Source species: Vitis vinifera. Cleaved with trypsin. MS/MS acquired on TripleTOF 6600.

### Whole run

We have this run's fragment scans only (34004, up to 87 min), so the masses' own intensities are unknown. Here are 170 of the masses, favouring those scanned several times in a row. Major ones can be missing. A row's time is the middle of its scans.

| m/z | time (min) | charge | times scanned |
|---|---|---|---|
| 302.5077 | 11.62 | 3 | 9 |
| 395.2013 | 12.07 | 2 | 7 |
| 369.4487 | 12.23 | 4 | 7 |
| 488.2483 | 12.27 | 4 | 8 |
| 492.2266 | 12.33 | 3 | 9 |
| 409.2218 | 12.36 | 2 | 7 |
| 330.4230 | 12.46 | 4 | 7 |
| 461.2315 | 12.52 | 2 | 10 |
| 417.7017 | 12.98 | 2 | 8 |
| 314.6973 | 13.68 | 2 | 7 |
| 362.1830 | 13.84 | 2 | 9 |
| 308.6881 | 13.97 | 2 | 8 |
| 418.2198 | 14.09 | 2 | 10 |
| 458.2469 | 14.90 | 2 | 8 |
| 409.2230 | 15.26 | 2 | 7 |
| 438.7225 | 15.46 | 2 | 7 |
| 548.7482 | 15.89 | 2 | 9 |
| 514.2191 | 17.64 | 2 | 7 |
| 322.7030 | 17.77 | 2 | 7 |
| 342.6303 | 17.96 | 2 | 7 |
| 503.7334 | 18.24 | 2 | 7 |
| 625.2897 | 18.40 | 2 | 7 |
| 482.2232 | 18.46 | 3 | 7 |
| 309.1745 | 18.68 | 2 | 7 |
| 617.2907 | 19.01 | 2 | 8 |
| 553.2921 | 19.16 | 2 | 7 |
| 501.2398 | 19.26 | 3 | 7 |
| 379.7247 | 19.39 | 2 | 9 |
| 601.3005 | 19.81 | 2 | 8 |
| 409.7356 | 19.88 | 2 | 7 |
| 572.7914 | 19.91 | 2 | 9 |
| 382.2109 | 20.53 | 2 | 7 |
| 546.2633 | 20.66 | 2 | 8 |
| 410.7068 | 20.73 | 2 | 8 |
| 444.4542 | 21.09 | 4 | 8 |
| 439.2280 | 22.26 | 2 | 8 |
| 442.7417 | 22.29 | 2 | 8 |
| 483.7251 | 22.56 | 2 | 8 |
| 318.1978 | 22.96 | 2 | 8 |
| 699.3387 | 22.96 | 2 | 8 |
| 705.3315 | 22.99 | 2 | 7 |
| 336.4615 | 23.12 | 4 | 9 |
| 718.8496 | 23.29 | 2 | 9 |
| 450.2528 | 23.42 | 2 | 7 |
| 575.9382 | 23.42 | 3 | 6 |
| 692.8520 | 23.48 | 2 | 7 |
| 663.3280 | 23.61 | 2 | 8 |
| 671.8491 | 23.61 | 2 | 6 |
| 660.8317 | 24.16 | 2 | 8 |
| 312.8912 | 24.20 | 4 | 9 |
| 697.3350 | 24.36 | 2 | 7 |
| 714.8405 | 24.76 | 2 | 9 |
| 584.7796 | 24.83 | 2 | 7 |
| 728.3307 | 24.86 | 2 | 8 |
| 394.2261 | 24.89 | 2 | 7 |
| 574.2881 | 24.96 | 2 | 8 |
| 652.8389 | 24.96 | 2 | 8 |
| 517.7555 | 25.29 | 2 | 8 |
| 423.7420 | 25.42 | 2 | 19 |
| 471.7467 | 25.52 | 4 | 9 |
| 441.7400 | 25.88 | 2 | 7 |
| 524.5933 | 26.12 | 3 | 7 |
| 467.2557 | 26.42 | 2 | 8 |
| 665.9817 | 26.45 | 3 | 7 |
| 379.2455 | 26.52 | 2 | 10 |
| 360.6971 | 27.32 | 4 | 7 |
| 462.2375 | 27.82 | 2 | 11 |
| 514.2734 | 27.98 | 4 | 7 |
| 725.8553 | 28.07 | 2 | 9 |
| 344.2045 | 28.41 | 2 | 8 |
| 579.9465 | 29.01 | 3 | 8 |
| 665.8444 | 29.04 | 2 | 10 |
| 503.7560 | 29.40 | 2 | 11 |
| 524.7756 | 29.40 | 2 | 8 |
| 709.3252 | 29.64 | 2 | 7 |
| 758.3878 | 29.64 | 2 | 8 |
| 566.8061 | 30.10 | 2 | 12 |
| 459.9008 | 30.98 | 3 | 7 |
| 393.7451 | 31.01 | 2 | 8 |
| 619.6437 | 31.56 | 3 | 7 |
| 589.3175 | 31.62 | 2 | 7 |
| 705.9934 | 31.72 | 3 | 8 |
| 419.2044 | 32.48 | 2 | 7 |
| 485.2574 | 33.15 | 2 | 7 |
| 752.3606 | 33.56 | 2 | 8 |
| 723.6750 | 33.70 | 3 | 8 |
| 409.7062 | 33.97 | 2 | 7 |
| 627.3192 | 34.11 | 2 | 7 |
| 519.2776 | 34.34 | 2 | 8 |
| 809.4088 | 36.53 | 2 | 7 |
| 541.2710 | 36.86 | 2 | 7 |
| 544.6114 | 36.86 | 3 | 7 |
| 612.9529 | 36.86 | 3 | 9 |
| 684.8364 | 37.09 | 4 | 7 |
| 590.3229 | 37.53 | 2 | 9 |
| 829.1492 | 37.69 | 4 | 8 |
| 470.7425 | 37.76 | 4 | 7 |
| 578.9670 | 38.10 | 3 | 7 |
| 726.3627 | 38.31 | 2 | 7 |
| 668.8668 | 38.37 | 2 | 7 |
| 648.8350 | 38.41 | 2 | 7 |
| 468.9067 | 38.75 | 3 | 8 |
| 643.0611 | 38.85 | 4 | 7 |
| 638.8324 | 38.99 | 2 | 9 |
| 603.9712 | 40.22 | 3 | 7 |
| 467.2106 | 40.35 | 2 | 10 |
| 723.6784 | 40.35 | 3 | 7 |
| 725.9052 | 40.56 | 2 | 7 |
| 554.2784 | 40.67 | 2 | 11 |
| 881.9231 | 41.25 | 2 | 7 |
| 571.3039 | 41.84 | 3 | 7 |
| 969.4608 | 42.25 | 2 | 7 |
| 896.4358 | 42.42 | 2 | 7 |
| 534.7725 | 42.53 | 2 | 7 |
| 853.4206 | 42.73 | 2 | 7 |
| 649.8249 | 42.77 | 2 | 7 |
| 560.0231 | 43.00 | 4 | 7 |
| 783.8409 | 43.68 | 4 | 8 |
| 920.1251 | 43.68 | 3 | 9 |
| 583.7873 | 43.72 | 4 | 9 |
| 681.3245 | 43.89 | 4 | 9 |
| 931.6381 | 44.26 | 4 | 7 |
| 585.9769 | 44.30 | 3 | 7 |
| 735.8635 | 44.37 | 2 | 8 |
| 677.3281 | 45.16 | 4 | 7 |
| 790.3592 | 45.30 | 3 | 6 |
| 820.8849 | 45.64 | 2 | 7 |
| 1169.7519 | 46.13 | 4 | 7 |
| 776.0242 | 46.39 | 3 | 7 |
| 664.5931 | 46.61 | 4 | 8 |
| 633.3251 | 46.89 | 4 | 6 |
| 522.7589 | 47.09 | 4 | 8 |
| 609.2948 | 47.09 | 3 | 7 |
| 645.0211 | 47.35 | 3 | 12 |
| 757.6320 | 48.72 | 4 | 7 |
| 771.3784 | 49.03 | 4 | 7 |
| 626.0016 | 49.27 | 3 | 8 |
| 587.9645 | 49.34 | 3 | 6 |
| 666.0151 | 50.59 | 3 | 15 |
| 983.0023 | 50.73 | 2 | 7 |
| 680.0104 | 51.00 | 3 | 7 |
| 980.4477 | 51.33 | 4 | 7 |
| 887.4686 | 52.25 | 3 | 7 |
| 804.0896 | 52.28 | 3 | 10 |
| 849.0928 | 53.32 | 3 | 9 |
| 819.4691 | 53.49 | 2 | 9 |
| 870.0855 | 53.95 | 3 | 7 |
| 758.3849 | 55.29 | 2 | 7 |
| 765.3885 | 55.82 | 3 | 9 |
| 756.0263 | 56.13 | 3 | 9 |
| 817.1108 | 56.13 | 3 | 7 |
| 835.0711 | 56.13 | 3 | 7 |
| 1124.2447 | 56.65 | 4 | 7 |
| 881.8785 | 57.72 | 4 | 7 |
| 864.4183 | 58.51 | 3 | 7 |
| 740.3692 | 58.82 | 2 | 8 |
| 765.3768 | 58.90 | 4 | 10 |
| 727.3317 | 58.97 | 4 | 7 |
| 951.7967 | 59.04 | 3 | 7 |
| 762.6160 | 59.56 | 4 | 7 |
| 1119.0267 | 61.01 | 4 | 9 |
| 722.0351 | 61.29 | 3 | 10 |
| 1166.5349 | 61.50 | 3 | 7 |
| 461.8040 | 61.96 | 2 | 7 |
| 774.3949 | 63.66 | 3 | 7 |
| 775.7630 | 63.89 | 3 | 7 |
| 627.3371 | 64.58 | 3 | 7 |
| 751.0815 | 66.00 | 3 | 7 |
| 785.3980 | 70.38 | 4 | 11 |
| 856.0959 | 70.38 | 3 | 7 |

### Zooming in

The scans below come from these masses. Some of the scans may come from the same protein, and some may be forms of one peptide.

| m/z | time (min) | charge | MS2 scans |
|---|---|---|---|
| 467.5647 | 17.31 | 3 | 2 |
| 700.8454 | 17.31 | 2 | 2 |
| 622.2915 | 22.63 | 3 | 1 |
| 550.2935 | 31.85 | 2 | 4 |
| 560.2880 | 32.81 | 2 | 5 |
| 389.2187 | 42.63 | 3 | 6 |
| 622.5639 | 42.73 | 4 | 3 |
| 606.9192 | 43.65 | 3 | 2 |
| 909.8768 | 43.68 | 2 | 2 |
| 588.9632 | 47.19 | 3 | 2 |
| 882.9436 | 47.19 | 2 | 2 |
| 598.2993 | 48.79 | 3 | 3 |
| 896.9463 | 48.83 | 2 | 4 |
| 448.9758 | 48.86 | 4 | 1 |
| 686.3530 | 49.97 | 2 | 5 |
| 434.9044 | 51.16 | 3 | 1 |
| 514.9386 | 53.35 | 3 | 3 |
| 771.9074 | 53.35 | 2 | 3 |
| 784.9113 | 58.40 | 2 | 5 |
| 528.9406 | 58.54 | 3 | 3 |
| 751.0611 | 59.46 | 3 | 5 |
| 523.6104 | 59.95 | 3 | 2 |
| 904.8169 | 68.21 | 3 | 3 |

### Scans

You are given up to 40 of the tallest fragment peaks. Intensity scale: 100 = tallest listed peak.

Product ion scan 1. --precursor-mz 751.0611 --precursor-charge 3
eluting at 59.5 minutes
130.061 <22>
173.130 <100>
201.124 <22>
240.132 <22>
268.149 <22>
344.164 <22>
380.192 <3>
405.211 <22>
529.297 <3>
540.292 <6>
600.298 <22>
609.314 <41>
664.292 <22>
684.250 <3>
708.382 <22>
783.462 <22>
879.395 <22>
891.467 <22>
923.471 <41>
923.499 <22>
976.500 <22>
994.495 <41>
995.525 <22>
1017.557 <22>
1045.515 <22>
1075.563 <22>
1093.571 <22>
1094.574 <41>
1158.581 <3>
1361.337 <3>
Fragment annotation: 173.130 [a2] | 201.124 [b2] | 240.132 [b3-H2O] | 405.211 [b4] | 609.314 [y5] | 708.382 [y6] | 923.471 [y8] | 976.500 [y9-H2O] | 994.495 [y9] | 1045.515 [b11] | 1075.563 [y10-H2O] | 1093.571 [y10] | 1158.581 [b12]
Peptide candidates:
* SIGFN[Deamidated]GLSNPGIVATNVDISFK - 75%
* SIGFNGLSN[Deamidated]PGIVATNVDISFK - 15%

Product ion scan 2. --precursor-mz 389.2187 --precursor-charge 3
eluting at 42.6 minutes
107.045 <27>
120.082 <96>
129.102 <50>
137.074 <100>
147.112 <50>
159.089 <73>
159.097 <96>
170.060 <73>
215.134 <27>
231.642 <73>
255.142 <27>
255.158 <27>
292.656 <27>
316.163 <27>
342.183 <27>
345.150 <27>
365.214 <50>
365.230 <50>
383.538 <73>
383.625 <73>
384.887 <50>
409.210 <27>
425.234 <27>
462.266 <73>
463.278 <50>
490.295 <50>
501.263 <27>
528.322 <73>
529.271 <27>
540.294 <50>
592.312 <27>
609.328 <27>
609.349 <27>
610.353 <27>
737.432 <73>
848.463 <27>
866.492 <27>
Fragment annotation: 120.082 [immonium F] | 129.102 [y1-H2O] | 147.112 [y1] | 159.089 [immonium W] | 231.642 [y4++] | 316.163 [internal FPA] | 365.214 [y3] | 383.538 [precursor-NH3+++] | 425.234 [y7-NH3++] | 462.266 [y4] | 490.295 [y8++] | 501.263 [b8-H2O++] | 540.294 [b4-NH3] | 592.312 [y5-NH3] | 609.349 [y5] | 737.432 [y6] | 848.463 [y7-H2O] | 866.492 [y7]
Peptide candidates:
* WLEKFPAFK - 99%

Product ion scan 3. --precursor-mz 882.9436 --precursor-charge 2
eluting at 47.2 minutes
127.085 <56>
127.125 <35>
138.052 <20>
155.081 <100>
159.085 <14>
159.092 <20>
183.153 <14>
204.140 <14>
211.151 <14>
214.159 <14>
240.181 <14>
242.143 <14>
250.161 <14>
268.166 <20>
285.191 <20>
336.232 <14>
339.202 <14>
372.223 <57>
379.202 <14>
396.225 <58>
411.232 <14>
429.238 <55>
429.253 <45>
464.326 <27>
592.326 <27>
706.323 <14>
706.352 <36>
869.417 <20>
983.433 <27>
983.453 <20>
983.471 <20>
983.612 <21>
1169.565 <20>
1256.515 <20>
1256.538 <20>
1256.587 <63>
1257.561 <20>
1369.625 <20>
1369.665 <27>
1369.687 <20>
Fragment annotation: 127.085 [a2] | 155.081 [b2] | 159.092 [immonium W] | 204.140 [y2] | 250.161 [b3-H2O] | 268.166 [b3] | 339.202 [internal PLQ] | 372.223 [y4] | 379.202 [b4-NH3] | 396.225 [b4] | 429.238 [y5] | 592.326 [y6] | 706.352 [y7] | 869.417 [y8] | 983.453 [y9] | 1169.565 [y10] | 1256.587 [y11] | 1369.665 [y12]
Peptide candidates:
* GPLQISWNYNYGPAGK - 99%

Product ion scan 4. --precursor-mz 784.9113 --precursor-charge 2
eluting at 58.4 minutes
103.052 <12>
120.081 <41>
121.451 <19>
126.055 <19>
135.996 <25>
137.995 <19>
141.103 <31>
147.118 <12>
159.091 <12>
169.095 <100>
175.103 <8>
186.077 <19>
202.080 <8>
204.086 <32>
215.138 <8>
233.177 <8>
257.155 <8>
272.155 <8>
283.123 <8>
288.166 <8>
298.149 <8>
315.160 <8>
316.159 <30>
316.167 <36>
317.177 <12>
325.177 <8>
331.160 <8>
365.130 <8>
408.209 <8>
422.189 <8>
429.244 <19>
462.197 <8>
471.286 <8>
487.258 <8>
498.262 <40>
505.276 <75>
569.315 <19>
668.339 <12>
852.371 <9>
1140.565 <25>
Fragment annotation: 120.081 [immonium F] | 141.103 [a2] | 147.118 [y1] | 169.095 [b2] | 202.080 [internal NS] | 272.155 [internal LSA] | 288.166 [a3] | 298.149 [b3-H2O] | 315.160 [internal LNS] | 316.167 [b3] | 408.209 [y4] | 429.244 [b4] | 462.197 [internal NSYP] | 498.262 [b5-H2O] | 505.276 [y5] | 569.315 [b6-H2O] | 668.339 [y6] | 852.371 [y8-NH3] | 1140.565 [y11]
Peptide candidates:
* [Delta:H(2)C(2)]-AAFLSALNSYPGFGK - 90%

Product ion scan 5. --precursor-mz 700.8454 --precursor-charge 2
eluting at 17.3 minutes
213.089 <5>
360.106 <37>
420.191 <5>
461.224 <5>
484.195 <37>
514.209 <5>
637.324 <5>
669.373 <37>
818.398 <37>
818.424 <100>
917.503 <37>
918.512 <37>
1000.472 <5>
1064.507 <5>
Fragment annotation: 484.195 [b5] | 818.424 [y7] | 917.503 [y8] | 918.512 [y8 isotope] | 1064.507 [y9]
Peptide candidates:
* GAAHM[Oxidation]VPYAQPSR - 90%

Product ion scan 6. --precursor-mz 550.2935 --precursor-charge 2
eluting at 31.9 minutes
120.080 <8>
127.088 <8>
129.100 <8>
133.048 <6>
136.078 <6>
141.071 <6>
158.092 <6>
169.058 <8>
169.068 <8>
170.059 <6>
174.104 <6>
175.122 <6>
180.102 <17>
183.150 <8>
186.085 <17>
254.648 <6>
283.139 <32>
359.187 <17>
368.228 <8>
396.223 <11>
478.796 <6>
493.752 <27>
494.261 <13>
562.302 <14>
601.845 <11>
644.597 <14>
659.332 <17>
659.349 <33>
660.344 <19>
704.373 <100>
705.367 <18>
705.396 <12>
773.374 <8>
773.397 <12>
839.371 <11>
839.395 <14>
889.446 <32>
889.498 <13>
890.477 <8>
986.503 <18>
Fragment annotation: 120.080 [immonium F] | 158.092 [y1-NH3] | 175.122 [y1] | 183.150 [a2] | 283.139 [internal PGQ] | 368.228 [a4] | 396.223 [b4] | 493.752 [y9++] | 494.261 [y9++ isotope] | 704.373 [y6] | 705.367 [y6 isotope] | 889.446 [y8] | 986.503 [y9]
Peptide candidates:
* LPGQPEVGFR - 90%

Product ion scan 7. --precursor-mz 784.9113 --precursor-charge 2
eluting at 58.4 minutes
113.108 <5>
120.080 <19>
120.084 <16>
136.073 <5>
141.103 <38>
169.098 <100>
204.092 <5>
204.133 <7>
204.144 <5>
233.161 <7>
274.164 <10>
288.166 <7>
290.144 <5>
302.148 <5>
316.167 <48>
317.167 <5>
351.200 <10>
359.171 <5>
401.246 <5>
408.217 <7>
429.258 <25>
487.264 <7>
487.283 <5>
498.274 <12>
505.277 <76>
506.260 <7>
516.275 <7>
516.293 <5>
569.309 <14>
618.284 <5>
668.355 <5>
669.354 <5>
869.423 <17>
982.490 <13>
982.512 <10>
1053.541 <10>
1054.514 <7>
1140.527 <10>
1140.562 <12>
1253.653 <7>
Same precursor as scan 4 and at about the same time. The peaks in common include that scan's b2, b3, y4, y5, y6 and y11.
Fragment annotation: 120.080 [immonium F] | 141.103 [a2] | 169.098 [b2] | 204.133 [y2] | 288.166 [a3] | 302.148 [internal PGF] | 316.167 [b3] | 317.167 [b3 isotope] | 351.200 [y3] | 359.171 [internal PGFG] | 408.217 [y4] | 429.258 [b4] | 498.274 [b5-H2O] | 505.277 [y5] | 516.275 [b5] | 569.309 [b6-H2O] | 668.355 [y6] | 869.423 [y8] | 982.490 [y9] | 1053.541 [y10] | 1140.562 [y11] | 1253.653 [y12]
Peptide candidates:
* [Delta:H(2)C(2)]-AAFLSALNSYPGFGK - 90%

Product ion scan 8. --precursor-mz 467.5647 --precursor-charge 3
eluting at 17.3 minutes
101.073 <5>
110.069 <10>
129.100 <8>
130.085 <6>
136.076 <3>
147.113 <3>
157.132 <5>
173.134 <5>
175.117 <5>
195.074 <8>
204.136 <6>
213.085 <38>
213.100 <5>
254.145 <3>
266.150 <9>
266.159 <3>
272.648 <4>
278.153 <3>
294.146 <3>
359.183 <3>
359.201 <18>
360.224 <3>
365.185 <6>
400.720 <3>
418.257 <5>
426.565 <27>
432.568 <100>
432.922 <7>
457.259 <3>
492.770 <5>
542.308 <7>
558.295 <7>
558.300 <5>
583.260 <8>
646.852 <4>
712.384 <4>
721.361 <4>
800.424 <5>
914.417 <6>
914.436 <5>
Fragment annotation: 101.073 [a2] | 110.069 [immonium H] | 136.076 [immonium Y] | 175.117 [y1] | 359.201 [y3] | 558.300 [y5] | 583.260 [b6] | 721.361 [y6] | 914.417 [b9]
Peptide candidates:
* GAAHM[Oxidation]VPYAQPSR - 99%

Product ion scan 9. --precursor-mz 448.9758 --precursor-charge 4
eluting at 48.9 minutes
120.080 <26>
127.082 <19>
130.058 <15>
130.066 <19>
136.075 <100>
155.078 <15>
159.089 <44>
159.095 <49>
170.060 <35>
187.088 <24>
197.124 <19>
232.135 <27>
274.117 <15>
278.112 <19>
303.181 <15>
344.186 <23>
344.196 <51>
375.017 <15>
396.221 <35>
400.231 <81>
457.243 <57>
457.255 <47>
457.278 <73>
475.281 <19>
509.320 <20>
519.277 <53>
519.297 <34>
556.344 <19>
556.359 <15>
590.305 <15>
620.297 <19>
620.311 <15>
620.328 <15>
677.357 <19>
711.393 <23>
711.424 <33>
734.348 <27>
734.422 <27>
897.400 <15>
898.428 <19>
Fragment annotation: 127.082 [a2] | 136.075 [immonium Y] | 155.078 [b2] | 159.089 [immonium W] | 232.135 [y2] | 303.181 [y3] | 396.221 [b4] | 400.231 [y4] | 457.255 [y5] | 509.320 [b5] | 620.311 [y6] | 734.348 [y7] | 897.400 [y8]
Peptide candidates:
* GPLQISWNYNYGPAGR - 99%

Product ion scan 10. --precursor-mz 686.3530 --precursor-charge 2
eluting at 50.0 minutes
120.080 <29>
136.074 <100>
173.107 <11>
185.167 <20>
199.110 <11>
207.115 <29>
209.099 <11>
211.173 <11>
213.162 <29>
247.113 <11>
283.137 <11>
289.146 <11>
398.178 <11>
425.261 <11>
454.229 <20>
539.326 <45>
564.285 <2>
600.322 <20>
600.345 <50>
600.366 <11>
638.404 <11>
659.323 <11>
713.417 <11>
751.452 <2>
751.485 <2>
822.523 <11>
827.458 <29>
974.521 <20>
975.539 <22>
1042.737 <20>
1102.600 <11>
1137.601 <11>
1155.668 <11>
Fragment annotation: 120.080 [immonium F] | 136.074 [immonium Y] | 207.115 [a2] | 398.178 [b3] | 454.229 [internal NLPE] | 600.345 [y5] | 713.417 [y6] | 827.458 [y7] | 974.521 [y8] | 975.539 [y8 isotope] | 1137.601 [y9]
Peptide candidates:
* SFYFNLPEVQK - 99%

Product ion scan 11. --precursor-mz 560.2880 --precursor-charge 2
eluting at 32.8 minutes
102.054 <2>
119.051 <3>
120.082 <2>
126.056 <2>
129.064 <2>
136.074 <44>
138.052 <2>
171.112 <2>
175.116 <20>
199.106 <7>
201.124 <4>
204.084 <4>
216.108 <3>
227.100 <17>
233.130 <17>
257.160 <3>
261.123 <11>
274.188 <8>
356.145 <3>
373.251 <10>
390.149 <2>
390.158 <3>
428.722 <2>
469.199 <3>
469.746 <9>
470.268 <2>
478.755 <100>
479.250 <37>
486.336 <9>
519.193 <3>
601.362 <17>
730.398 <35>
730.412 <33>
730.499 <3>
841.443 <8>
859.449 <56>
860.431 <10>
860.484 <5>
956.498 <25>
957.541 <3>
Fragment annotation: 102.054 [immonium E] | 136.074 [immonium Y] | 175.116 [y1] | 199.106 [internal PE-CO] | 227.100 [internal PE] | 233.130 [a2] | 257.160 [y2-NH3] | 261.123 [b2] | 274.188 [y2] | 356.145 [internal PEE] | 373.251 [y3] | 390.158 [b3] | 469.746 [y8-H2O++] | 478.755 [y8++] | 479.250 [y8++ isotope] | 486.336 [y4] | 519.193 [b4] | 601.362 [y5] | 730.412 [y6] | 841.443 [y7-H2O] | 859.449 [y7] | 956.498 [y8]
Peptide candidates:
* YPEEDLVVR - 99%

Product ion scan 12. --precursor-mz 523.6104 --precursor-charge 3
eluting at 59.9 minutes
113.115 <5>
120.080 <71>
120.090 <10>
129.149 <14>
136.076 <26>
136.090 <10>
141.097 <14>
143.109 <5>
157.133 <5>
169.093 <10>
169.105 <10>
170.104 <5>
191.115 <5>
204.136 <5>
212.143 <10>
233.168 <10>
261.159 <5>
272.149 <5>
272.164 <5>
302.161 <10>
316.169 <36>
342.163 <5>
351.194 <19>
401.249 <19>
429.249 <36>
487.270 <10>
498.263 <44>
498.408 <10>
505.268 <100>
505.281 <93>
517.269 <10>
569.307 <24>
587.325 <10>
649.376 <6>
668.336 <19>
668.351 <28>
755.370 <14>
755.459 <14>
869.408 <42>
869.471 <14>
Same neutral mass as scan 4, in a different charge state, but 2 min later. Recurring here: that scan's b2, b3, b4, y5 and y6.
Fragment annotation: 120.080 [immonium F] | 136.076 [immonium Y] | 141.097 [a2] | 169.093 [b2] | 204.136 [y2] | 233.168 [internal FL-CO] | 261.159 [internal FL] | 272.164 [internal LSA] | 316.169 [b3] | 351.194 [y3] | 401.249 [a4] | 429.249 [b4] | 498.263 [b5-H2O] | 505.281 [y5] | 569.307 [b6-H2O] | 587.325 [b6] | 668.336 [y6] | 755.370 [y7] | 869.408 [y8]
Peptide candidates:
* [Delta:H(2)C(2)]-AAFLSALNSYPGFGK - 90%

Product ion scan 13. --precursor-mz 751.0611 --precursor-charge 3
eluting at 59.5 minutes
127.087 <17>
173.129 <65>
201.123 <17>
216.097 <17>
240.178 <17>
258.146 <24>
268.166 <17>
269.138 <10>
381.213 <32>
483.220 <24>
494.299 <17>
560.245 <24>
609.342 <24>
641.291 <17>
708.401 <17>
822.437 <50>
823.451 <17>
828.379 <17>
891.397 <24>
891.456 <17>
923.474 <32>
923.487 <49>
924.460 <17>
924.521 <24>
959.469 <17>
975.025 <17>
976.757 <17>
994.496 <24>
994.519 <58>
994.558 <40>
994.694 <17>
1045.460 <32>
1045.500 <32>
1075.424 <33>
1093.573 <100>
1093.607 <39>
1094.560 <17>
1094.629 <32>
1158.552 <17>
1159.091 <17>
Fragment annotation: 173.129 [a2] | 201.123 [b2] | 216.097 [internal TN] | 258.146 [b3] | 268.166 [internal PGI] | 381.213 [y3] | 494.299 [y4] | 560.245 [b6-NH3] | 708.401 [y6] | 822.437 [y7] | 823.451 [y7 isotope] | 923.487 [y8] | 994.519 [y9] | 1045.500 [b11] | 1093.573 [y10] | 1094.560 [y10 isotope]
Peptide candidates:
* SIGFN[Deamidated]GLSNPGIVATNVDISFK - 75%
* SIGFNGLSN[Deamidated]PGIVATNVDISFK - 10%
The doubt is over which residue is modified.

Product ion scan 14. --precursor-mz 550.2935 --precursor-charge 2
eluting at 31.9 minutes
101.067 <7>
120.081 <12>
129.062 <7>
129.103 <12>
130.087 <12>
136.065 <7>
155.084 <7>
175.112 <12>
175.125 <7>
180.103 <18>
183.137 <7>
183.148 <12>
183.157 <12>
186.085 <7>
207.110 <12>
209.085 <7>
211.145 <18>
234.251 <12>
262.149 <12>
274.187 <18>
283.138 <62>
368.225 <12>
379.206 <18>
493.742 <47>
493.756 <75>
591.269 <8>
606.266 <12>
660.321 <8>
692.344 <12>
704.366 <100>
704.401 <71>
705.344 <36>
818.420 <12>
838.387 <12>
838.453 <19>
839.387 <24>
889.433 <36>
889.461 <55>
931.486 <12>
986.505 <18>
The same precursor as scan 6 and at about the same time. Shared peaks include that scan's y1, y6, y8, y9 and y9++.
Fragment annotation: 120.081 [immonium F] | 175.125 [y1] | 183.148 [a2] | 211.145 [b2] | 283.138 [internal PGQ] | 379.206 [y3] | 493.756 [y9++] | 704.366 [y6] | 889.461 [y8] | 986.505 [y9]
Peptide candidates:
* LPGQPEVGFR - 90%

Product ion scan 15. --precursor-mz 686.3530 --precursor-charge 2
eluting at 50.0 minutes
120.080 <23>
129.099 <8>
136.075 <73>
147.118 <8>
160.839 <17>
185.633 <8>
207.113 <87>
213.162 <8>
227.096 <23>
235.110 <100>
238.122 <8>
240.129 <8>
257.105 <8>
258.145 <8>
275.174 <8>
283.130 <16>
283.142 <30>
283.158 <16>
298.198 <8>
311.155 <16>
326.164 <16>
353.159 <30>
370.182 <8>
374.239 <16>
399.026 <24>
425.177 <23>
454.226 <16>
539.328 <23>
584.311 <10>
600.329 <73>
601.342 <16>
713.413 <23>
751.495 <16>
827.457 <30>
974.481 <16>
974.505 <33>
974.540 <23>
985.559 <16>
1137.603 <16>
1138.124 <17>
The same precursor as scan 10 and at about the same time. The peaks in common include that scan's y6, y7, y8 and y9.
Fragment annotation: 120.080 [immonium F] | 136.075 [immonium Y] | 147.118 [y1] | 207.113 [a2] | 235.110 [b2] | 258.145 [y2-NH3] | 275.174 [y2] | 370.182 [a3] | 374.239 [y3] | 454.226 [internal NLPE] | 600.329 [y5] | 601.342 [y5 isotope] | 713.413 [y6] | 827.457 [y7] | 974.540 [y8] | 1137.603 [y9]
Peptide candidates:
* SFYFNLPEVQK - 99%

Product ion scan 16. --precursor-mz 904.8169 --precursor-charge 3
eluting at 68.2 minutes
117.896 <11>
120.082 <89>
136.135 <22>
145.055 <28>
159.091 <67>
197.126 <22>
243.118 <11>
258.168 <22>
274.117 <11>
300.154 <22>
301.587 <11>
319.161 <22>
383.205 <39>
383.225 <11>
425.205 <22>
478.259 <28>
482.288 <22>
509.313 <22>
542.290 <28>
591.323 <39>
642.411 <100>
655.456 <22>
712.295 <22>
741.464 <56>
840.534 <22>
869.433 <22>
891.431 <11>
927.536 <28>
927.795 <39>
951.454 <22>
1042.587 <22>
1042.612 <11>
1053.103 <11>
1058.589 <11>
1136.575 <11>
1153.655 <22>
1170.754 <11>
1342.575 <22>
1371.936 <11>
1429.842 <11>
Fragment annotation: 120.082 [immonium F] | 159.091 [immonium W] | 197.126 [internal PV] | 319.161 [y3] | 383.205 [internal PVW] | 383.225 [internal SVVP] | 542.290 [b5] | 642.411 [y6] | 741.464 [y7] | 840.534 [y8] | 927.536 [y9] | 1042.587 [y10] | 1153.655 [y11-NH3]
Peptide candidates:
* IVQNSIPVWVFSGDQDSVVPLLGSR - 90%

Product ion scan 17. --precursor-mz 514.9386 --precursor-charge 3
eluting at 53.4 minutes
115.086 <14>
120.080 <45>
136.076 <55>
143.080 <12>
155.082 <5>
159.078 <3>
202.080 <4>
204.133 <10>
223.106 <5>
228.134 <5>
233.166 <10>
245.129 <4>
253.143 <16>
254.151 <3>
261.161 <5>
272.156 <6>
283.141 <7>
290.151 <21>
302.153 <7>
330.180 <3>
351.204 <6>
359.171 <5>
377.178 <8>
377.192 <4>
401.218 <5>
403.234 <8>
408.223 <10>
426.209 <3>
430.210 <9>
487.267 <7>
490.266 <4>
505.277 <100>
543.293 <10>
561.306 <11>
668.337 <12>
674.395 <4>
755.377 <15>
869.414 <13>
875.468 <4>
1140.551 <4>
Compared with scan 4, the neutral mass is about 26.01 Da lighter. Recurring here: scan 4's y5, y6 and y11. Shifted by that mass: scan 4's b2 to 143.080, b3 to 290.151, b4 to 403.234.
Fragment annotation: 115.086 [a2] | 120.080 [immonium F] | 136.076 [immonium Y] | 143.080 [b2] | 155.082 [internal PG] | 159.078 [internal SA] | 202.080 [internal NS] | 204.133 [y2] | 228.134 [internal LN] | 233.166 [internal FL-CO] | 253.143 [y5++] | 254.151 [internal LSA-H2O] | 261.161 [internal FL] | 272.156 [internal LSA] | 290.151 [b3] | 302.153 [internal PGF] | 351.204 [y3] | 359.171 [internal PGFG] | 403.234 [b4] | 408.223 [y4] | 426.209 [y8-H2O++] | 490.266 [b5] | 505.277 [y5] | 543.293 [b6-H2O] | 561.306 [b6] | 668.337 [y6] | 674.395 [b7] | 755.377 [y7] | 869.414 [y8] | 875.468 [b9] | 1140.551 [y11]
Peptide candidates:
* AAFLSALNSYPGFGK - 99%

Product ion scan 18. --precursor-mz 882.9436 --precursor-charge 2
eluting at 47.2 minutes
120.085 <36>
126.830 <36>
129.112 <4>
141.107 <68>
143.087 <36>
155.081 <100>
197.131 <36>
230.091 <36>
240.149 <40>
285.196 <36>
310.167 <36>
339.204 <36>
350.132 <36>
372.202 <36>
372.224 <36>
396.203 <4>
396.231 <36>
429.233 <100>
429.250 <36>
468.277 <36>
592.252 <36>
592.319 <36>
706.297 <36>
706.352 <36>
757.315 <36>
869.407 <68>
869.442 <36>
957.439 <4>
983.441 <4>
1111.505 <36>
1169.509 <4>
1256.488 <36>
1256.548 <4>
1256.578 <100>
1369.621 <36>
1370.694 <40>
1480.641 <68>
Same precursor as scan 3 and at about the same time. The peaks in common include scan 3's b2, b4, y4, y6, y7, y8, y9 and y11.
Fragment annotation: 155.081 [b2] | 339.204 [internal PLQ] | 372.224 [y4] | 396.231 [b4] | 429.250 [y5] | 592.319 [y6] | 706.352 [y7] | 869.407 [y8] | 983.441 [y9] | 1169.509 [y10] | 1256.578 [y11] | 1369.621 [y12] | 1480.641 [y13-NH3]
Peptide candidates:
* GPLQISWNYNYGPAGK - 99%

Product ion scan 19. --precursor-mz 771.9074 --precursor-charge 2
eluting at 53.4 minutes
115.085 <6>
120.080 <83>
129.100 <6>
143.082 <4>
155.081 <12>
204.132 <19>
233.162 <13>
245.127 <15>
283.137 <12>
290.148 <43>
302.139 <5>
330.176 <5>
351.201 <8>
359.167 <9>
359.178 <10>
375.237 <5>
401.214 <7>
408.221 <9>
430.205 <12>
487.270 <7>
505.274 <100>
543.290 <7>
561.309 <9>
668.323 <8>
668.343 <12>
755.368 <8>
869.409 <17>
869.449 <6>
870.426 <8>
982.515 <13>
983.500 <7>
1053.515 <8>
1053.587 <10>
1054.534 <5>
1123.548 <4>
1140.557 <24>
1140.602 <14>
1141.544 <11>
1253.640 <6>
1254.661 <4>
Same neutral mass as scan 17, in a different charge state and at about the same time. Recurring here: scan 17's y2, y3, y4, y5, y6, y7, y8 and y11.
Fragment annotation: 115.085 [a2] | 120.080 [immonium F] | 129.100 [y1-H2O] | 143.082 [b2] | 155.081 [internal PG] | 204.132 [y2] | 290.148 [b3] | 351.201 [y3] | 359.167 [internal PGFG] | 408.221 [y4] | 505.274 [y5] | 543.290 [b6-H2O] | 561.309 [b6] | 668.343 [y6] | 755.368 [y7] | 869.409 [y8] | 870.426 [y8 isotope] | 982.515 [y9] | 1053.515 [y10] | 1054.534 [y10 isotope] | 1123.548 [y11-NH3] | 1140.557 [y11] | 1141.544 [y11 isotope] | 1253.640 [y12] | 1254.661 [y12 isotope]
Peptide candidates:
* AAFLSALNSYPGFGK - 99%

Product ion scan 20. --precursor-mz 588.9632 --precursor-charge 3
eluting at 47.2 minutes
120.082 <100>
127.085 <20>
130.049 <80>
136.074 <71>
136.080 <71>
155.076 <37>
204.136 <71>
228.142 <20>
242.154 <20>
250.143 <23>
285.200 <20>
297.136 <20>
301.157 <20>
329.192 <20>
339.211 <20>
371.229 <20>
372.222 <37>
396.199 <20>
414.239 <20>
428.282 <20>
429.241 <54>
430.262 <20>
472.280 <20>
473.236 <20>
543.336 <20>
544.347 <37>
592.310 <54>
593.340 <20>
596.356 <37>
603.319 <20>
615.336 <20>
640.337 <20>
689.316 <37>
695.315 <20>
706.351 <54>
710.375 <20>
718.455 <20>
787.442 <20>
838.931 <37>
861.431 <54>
The same neutral mass as scan 3, in a different charge state and at about the same time. Shared peaks include that scan's b2, y2, y4, y5 and y7.
Fragment annotation: 127.085 [a2] | 136.074 [immonium Y] | 155.076 [b2] | 204.136 [y2] | 372.222 [y4] | 429.241 [y5] | 592.310 [y6] | 596.356 [b6] | 689.316 [y7-NH3] | 706.351 [y7]
Peptide candidates:
* GPLQISWNYNYGPAGK - 90%

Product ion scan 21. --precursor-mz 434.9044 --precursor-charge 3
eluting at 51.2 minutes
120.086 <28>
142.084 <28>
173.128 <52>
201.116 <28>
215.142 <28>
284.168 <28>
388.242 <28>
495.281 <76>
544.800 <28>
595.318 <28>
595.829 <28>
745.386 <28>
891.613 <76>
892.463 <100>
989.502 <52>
Fragment annotation: 215.142 [b2] | 284.168 [y2] | 544.800 [y9++] | 595.318 [y10++] | 595.829 [y10++ isotope] | 745.386 [y6] | 892.463 [y7] | 989.502 [y8]
Peptide candidates:
* ITVPFGAWFHK - 98%

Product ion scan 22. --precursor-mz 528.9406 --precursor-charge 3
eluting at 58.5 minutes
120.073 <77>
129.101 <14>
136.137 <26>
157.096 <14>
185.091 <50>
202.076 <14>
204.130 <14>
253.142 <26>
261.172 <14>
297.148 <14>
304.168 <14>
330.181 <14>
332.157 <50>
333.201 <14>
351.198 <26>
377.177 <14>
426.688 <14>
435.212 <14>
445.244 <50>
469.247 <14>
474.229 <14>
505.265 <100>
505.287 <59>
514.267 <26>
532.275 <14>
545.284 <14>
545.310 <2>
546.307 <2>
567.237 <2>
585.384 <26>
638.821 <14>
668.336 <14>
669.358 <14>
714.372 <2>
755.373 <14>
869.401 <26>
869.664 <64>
Compared with scan 19, this peptide measures about 42.00 Da heavier. Recurring here: that scan's y2, y3, y5, y6, y7 and y8. Moved by the same mass: that scan's b3 to 332.157.
Fragment annotation: 129.101 [y1-H2O] | 157.096 [a2] | 185.091 [b2] | 204.130 [y2] | 253.142 [y5++] | 304.168 [a3] | 332.157 [b3] | 351.198 [y3] | 426.688 [y8-NH3++] | 435.212 [y8++] | 445.244 [b4] | 505.287 [y5] | 514.267 [b5-H2O] | 532.275 [b5] | 668.336 [y6] | 755.373 [y7] | 869.401 [y8]
Peptide candidates:
* [Acetyl]-AAFLSALNSYPGFGK - 90%

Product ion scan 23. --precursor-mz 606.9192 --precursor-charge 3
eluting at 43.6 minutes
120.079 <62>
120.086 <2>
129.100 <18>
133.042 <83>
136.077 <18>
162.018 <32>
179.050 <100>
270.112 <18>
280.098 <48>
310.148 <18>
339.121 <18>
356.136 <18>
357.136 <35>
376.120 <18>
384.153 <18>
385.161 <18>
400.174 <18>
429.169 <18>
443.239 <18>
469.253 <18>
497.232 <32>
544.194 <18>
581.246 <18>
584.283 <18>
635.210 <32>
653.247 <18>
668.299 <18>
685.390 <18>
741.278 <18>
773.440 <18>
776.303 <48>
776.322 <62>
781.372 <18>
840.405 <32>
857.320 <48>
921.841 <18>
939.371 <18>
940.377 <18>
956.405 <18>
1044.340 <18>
Fragment annotation: 120.079 [immonium F] | 133.042 [immonium C(cam)] | 136.077 [immonium Y] | 179.050 [y1] | 270.112 [internal PGD] | 280.098 [y2] | 384.153 [internal PGDN] | 497.232 [internal PGDNL] | 635.210 [b5-H2O] | 653.247 [b5] | 776.322 [y7] | 857.320 [b7] | 939.371 [b8-NH3] | 940.377 [b8-NH3 isotope] | 956.405 [b8]
Peptide candidates:
* NYC[Carbamidomethyl]SQFGVSPGDNLTC[Carbamidomethyl] - 90%

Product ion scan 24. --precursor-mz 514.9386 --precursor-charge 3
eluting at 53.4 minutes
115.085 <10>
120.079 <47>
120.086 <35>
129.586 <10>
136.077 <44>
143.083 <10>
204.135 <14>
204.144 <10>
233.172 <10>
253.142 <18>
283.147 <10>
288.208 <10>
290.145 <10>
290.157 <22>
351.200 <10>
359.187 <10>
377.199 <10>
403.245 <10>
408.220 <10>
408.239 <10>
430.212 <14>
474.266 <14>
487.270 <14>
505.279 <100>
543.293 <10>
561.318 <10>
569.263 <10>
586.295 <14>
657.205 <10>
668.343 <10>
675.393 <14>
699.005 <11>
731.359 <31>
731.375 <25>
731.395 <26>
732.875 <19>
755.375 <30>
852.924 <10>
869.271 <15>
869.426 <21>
Same precursor as scan 17 and at about the same time. Recurring here: that scan's y2, y3, y4, y5, y5++, y6, y7 and y8.
Fragment annotation: 115.085 [a2] | 120.079 [immonium F] | 136.077 [immonium Y] | 143.083 [b2] | 204.135 [y2] | 253.142 [y5++] | 290.145 [b3] | 351.200 [y3] | 403.245 [b4] | 408.220 [y4] | 505.279 [y5] | 543.293 [b6-H2O] | 561.318 [b6] | 668.343 [y6] | 755.375 [y7] | 869.426 [y8]
Peptide candidates:
* AAFLSALNSYPGFGK - 99%

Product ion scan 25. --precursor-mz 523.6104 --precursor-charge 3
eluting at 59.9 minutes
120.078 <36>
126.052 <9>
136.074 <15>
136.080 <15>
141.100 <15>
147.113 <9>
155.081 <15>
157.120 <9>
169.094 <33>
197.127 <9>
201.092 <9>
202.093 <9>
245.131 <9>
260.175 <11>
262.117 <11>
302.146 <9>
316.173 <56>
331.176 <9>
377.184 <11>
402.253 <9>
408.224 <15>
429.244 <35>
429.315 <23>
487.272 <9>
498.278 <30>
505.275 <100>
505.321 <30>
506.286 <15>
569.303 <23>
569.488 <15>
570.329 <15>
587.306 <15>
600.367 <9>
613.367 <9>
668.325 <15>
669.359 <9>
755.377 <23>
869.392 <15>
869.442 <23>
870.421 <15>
The same precursor as scan 12 and at about the same time. The peaks in common include scan 12's b2, b3, b4, y5, y6, y7 and y8.
Fragment annotation: 120.078 [immonium F] | 136.074 [immonium Y] | 141.100 [a2] | 147.113 [y1] | 155.081 [internal PG] | 169.094 [b2] | 262.117 [internal GFG] | 302.146 [internal PGF] | 316.173 [b3] | 408.224 [y4] | 429.244 [b4] | 498.278 [b5-H2O] | 505.275 [y5] | 506.286 [y5 isotope] | 569.303 [b6-H2O] | 587.306 [b6] | 668.325 [y6] | 755.377 [y7] | 869.392 [y8]
Peptide candidates:
* [Delta:H(2)C(2)]-AAFLSALNSYPGFGK - 90%

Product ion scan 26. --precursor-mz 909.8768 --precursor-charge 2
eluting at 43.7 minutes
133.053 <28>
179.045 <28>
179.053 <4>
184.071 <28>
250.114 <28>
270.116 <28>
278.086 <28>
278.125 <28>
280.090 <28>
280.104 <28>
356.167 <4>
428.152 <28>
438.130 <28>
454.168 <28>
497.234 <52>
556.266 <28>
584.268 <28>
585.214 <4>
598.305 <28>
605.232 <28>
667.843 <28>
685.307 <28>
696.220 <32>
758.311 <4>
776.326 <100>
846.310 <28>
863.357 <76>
Same neutral mass as scan 23, in a different charge state and at about the same time. The peaks in common include scan 23's y1, y2 and y7.
Fragment annotation: 179.045 [y1] | 250.114 [a2] | 278.125 [b2] | 280.090 [y2] | 438.130 [b3] | 497.234 [internal PGDNL] | 605.232 [y5-NH3] | 758.311 [y7-H2O] | 776.326 [y7] | 846.310 [y8-NH3] | 863.357 [y8]
Peptide candidates:
* NYC[Carbamidomethyl]SQFGVSPGDNLTC[Carbamidomethyl] - 90%

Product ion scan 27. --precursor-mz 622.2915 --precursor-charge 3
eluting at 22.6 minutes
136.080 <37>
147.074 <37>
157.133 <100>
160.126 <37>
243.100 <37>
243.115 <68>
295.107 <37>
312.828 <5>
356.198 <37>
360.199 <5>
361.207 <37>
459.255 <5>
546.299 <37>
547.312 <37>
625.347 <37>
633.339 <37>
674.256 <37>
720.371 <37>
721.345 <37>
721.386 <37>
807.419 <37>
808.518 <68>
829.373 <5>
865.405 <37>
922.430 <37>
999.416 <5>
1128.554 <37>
Fragment annotation: 157.133 [a2] | 356.198 [b4] | 360.199 [y3] | 459.255 [y4] | 546.299 [y5] | 547.312 [y5 isotope] | 633.339 [y6] | 720.371 [y7] | 721.386 [y7 isotope] | 807.419 [y8] | 829.373 [b8]
Peptide candidates:
* AINGAIEC[Carbamidomethyl]NGGSSSSVNAR at M+1 - 40%
* AINGAIEC[Carbamidomethyl]N[Deamidated]GGSSSSVNAR - 30%
* AIN[Deamidated]GAIEC[Carbamidomethyl]NGGSSSSVNAR - 20%
Deamidation and a 13C precursor both add about 1 Da.

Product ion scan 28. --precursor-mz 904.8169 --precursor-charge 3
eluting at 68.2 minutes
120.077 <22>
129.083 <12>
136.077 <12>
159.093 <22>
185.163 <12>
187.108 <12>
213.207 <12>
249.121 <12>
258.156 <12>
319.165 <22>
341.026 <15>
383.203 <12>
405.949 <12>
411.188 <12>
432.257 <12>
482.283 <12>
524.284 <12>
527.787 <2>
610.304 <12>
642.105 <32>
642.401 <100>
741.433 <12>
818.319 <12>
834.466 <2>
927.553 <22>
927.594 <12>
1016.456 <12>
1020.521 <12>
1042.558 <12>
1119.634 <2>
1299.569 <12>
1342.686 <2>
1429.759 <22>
Same precursor as scan 16 and at about the same time. Recurring here: scan 16's y3, y6 and y9.
Fragment annotation: 159.093 [immonium W] | 185.163 [a2] | 187.108 [internal SV] | 319.165 [y3] | 383.203 [internal PVW] | 432.257 [y4] | 524.284 [b5-H2O] | 642.401 [y6] | 741.433 [y7] | 834.466 [b8-NH3] | 927.553 [y9] | 1020.521 [b9-NH3] | 1042.558 [y10] | 1119.634 [b10-NH3] | 1342.686 [y13] | 1429.759 [y14]
Peptide candidates:
* IVQNSIPVWVFSGDQDSVVPLLGSR - 90%

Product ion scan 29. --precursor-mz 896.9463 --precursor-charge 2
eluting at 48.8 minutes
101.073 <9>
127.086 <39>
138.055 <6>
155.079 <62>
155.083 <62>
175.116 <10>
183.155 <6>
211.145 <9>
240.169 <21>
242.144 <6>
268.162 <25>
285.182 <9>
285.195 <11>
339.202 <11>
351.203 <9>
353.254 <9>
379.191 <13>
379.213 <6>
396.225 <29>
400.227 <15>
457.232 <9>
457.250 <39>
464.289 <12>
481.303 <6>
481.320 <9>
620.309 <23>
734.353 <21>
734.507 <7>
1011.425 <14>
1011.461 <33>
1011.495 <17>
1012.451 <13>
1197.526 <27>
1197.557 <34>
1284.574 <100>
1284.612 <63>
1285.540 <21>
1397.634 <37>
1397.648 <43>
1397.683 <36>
The same neutral mass as scan 9, in a different charge state and at about the same time. The peaks in common include scan 9's b2, b4, y4, y5, y6 and y7.
Fragment annotation: 101.073 [immonium Q] | 127.086 [a2] | 155.079 [internal GP] | 155.083 [b2] | 175.116 [y1] | 211.145 [internal PL] | 240.169 [a3] | 268.162 [b3] | 339.202 [internal PLQ] | 379.191 [b4-NH3] | 396.225 [b4] | 400.227 [y4] | 457.250 [y5] | 620.309 [y6] | 734.353 [y7] | 1011.461 [y9] | 1012.451 [y9 isotope] | 1197.557 [y10] | 1284.574 [y11] | 1397.648 [y12]
Peptide candidates:
* GPLQISWNYNYGPAGR - 99%

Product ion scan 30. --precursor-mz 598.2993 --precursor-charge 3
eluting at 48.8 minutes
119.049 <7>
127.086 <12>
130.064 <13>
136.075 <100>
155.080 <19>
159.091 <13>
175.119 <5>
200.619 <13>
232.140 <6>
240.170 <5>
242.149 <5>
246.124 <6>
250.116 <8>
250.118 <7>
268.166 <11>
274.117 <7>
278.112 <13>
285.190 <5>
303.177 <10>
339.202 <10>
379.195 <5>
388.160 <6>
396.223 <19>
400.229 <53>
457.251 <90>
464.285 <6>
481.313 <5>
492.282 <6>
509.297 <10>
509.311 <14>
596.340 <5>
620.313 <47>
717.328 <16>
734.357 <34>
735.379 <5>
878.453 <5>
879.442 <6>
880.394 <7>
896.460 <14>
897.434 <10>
The same neutral mass as scan 29, in a different charge state and at about the same time. Recurring here: that scan's b2, b3, b4, y1, y4, y5, y6 and y7.
Fragment annotation: 127.086 [a2] | 136.075 [immonium Y] | 155.080 [b2] | 159.091 [immonium W] | 175.119 [y1] | 200.619 [y4++] | 232.140 [y2] | 240.170 [a3] | 242.149 [internal LQ] | 246.124 [internal SW-CO] | 250.118 [internal NY-CO] | 268.166 [b3] | 274.117 [internal SW] | 278.112 [internal NY] | 303.177 [y3] | 339.202 [internal PLQ] | 379.195 [b4-NH3] | 388.160 [internal SWN] | 396.223 [b4] | 400.229 [y4] | 457.251 [y5] | 481.313 [a5] | 492.282 [b5-NH3] | 509.311 [b5] | 596.340 [b6] | 620.313 [y6] | 717.328 [y7-NH3] | 734.357 [y7] | 878.453 [b8-H2O] | 879.442 [b8-NH3] | 880.394 [y8-NH3] | 896.460 [b8]
Peptide candidates:
* GPLQISWNYNYGPAGR - 99%

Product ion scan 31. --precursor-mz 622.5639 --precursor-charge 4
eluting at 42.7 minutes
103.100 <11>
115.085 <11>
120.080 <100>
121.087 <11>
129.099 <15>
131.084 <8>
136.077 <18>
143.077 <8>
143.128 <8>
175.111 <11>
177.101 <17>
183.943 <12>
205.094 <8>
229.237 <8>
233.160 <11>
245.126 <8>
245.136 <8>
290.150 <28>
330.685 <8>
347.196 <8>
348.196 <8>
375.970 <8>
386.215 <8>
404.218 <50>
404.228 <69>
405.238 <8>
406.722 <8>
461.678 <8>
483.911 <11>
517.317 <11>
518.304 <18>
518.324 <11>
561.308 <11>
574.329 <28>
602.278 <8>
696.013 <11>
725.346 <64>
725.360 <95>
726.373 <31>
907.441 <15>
Relative to scan 19, this peptide measures about 944.43 Da heavier. Shared peaks include scan 19's b2, b3 and b6.
Fragment annotation: 115.085 [a2] | 120.080 [immonium F] | 136.077 [immonium Y] | 143.077 [b2] | 290.150 [b3] | 348.196 [internal FLS] | 483.911 [y14+++] | 518.304 [y4] | 561.308 [b6] | 725.360 [y14++] | 907.441 [y17++]
Peptide candidates:
* AAFLSALNSYPGFGKDGSADQSKR - 90%

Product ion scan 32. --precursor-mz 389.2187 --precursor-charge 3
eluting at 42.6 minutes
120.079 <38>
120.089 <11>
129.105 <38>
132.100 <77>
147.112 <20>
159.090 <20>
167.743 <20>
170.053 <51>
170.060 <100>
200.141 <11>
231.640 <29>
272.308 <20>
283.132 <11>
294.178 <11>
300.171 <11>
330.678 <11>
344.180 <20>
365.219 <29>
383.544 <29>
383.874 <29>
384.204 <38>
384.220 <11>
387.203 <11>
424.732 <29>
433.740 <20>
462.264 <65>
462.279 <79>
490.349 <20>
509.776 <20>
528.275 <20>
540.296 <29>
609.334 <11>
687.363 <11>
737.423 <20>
The same precursor as scan 2 and at about the same time. The peaks in common include scan 2's y1, y3, y4, y4++, y5 and y6.
Fragment annotation: 120.079 [immonium F] | 129.105 [y1-H2O] | 147.112 [y1] | 159.090 [immonium W] | 231.640 [y4++] | 294.178 [y2] | 300.171 [b2] | 344.180 [b5-NH3++] | 365.219 [y3] | 383.544 [precursor-NH3+++] | 383.874 [precursor-NH3+++ isotope] | 384.204 [precursor-NH3+++ 2nd isotope] | 424.732 [y7-H2O++] | 433.740 [y7++] | 462.264 [y4] | 540.296 [b4-NH3] | 609.334 [y5] | 687.363 [b5-NH3] | 737.423 [y6]
Peptide candidates:
* WLEKFPAFK - 99%

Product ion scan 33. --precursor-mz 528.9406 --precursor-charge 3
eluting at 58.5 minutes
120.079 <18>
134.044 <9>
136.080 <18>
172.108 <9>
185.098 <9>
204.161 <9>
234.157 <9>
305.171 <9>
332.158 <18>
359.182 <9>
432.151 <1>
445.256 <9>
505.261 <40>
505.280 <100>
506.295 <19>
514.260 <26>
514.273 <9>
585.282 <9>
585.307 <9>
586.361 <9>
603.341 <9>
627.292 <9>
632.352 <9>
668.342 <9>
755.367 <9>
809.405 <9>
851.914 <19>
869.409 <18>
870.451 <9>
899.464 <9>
Same precursor as scan 22 and at about the same time. Shared peaks include that scan's b3, y5, y6, y7 and y8.
Fragment annotation: 120.079 [immonium F] | 185.098 [b2] | 332.158 [b3] | 445.256 [b4] | 505.280 [y5] | 514.260 [b5-H2O] | 585.307 [b6-H2O] | 668.342 [y6] | 755.367 [y7] | 869.409 [y8] | 899.464 [b9-H2O]
Peptide candidates:
* [Acetyl]-AAFLSALNSYPGFGK - 85%

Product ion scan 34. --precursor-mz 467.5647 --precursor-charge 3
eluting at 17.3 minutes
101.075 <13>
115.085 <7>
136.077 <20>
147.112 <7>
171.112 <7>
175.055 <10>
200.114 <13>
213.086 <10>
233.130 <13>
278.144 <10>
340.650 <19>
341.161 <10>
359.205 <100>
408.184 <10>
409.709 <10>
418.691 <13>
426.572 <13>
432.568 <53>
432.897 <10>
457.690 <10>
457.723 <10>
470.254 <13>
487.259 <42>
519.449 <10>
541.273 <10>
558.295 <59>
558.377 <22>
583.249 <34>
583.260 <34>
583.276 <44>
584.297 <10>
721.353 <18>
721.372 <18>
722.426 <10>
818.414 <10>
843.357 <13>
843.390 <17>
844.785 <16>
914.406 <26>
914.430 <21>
The same precursor as scan 8 and at about the same time. Recurring here: scan 8's b6, b9, y3, y5 and y6.
Fragment annotation: 101.075 [a2] | 136.077 [immonium Y] | 340.650 [b7++] | 359.205 [y3] | 409.709 [y7++] | 457.723 [b9++] | 470.254 [y4-NH3] | 487.259 [y4] | 541.273 [y5-NH3] | 558.295 [y5] | 583.260 [b6] | 721.372 [y6] | 818.414 [y7] | 843.390 [b8] | 914.430 [b9]
Peptide candidates:
* GAAHM[Oxidation]VPYAQPSR - 90%

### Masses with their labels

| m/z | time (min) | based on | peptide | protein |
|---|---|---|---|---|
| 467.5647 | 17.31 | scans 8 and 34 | GAAHM[Oxidation]VPYAQPSR | Carboxypeptidase (A0ABY9DS94) |
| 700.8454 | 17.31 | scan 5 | GAAHM[Oxidation]VPYAQPSR | Carboxypeptidase (A0ABY9DS94) |
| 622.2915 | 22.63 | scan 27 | AINGAIEC[Carbamidomethyl]NGGSSSSVNAR at M+1 (uncertain) | chitinase (A0A438DFT0) |
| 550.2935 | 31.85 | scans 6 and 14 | LPGQPEVGFR | Carboxypeptidase (A0ABY9DS94) |
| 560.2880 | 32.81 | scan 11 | YPEEDLVVR | Carboxypeptidase (A0ABY9DS94) |
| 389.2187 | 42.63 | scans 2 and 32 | WLEKFPAFK | Carboxypeptidase (A0ABY9DS94) |
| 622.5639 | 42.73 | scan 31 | AAFLSALNSYPGFGKDGSADQSKR | chitinase (A0A438DFT0) |
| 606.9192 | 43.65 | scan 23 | NYC[Carbamidomethyl]SQFGVSPGDNLTC[Carbamidomethyl] | chitinase (A0A438DFT0) |
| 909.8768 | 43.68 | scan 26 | NYC[Carbamidomethyl]SQFGVSPGDNLTC[Carbamidomethyl] | chitinase (A0A438DFT0) |
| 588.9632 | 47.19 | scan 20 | GPLQISWNYNYGPAGK | a variant or close relative of chitinase (A0A438DFT0) |
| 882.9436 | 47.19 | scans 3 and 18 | GPLQISWNYNYGPAGK | a variant or close relative of chitinase (A0A438DFT0) |
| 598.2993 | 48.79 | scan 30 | GPLQISWNYNYGPAGR | chitinase (A0A438DFT0) |
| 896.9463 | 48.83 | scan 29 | GPLQISWNYNYGPAGR | chitinase (A0A438DFT0) |
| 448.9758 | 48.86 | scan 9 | GPLQISWNYNYGPAGR | chitinase (A0A438DFT0) |
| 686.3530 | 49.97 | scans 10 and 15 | SFYFNLPEVQK | Carboxypeptidase (A0ABY9DS94) |
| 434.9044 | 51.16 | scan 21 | ITVPFGAWFHK | Carboxypeptidase (A0ABY9DS94) |
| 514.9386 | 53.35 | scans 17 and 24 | AAFLSALNSYPGFGK | chitinase (A0A438DFT0) |
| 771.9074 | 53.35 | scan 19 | AAFLSALNSYPGFGK | chitinase (A0A438DFT0) |
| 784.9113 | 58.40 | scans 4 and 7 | [Delta:H(2)C(2)]-AAFLSALNSYPGFGK | chitinase (A0A438DFT0) |
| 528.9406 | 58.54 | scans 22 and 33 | [Acetyl]-AAFLSALNSYPGFGK | chitinase (A0A438DFT0) |
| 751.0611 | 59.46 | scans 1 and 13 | SIGFN[Deamidated]GLSNPGIVATNVDISFK (site uncertain) | chitinase (A0A438DFT0) |
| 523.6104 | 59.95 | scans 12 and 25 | [Delta:H(2)C(2)]-AAFLSALNSYPGFGK | chitinase (A0A438DFT0) |
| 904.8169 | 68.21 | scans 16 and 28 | IVQNSIPVWVFSGDQDSVVPLLGSR | Carboxypeptidase (A0ABY9DS94) |

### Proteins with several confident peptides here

- Scans 1, 3, 4, 7, 9, 12, 13, 17, 18, 19, 20, 22, 23, 24, 25, 26, 27, 29, 30, 31 and 33: 7 peptides of chitinase (Cht5_1, A0A438DFT0) or of its close relatives.
- Scans 2, 5, 6, 8, 10, 11, 14, 15, 16, 21, 28, 32 and 34: 7 peptides of Carboxypeptidase (VitviT2T_027985, A0ABY9DS94). These scans cover residues 21-39, 155-163, 314-324, 362-386, 400-410 and 431-443 of its 467 residues.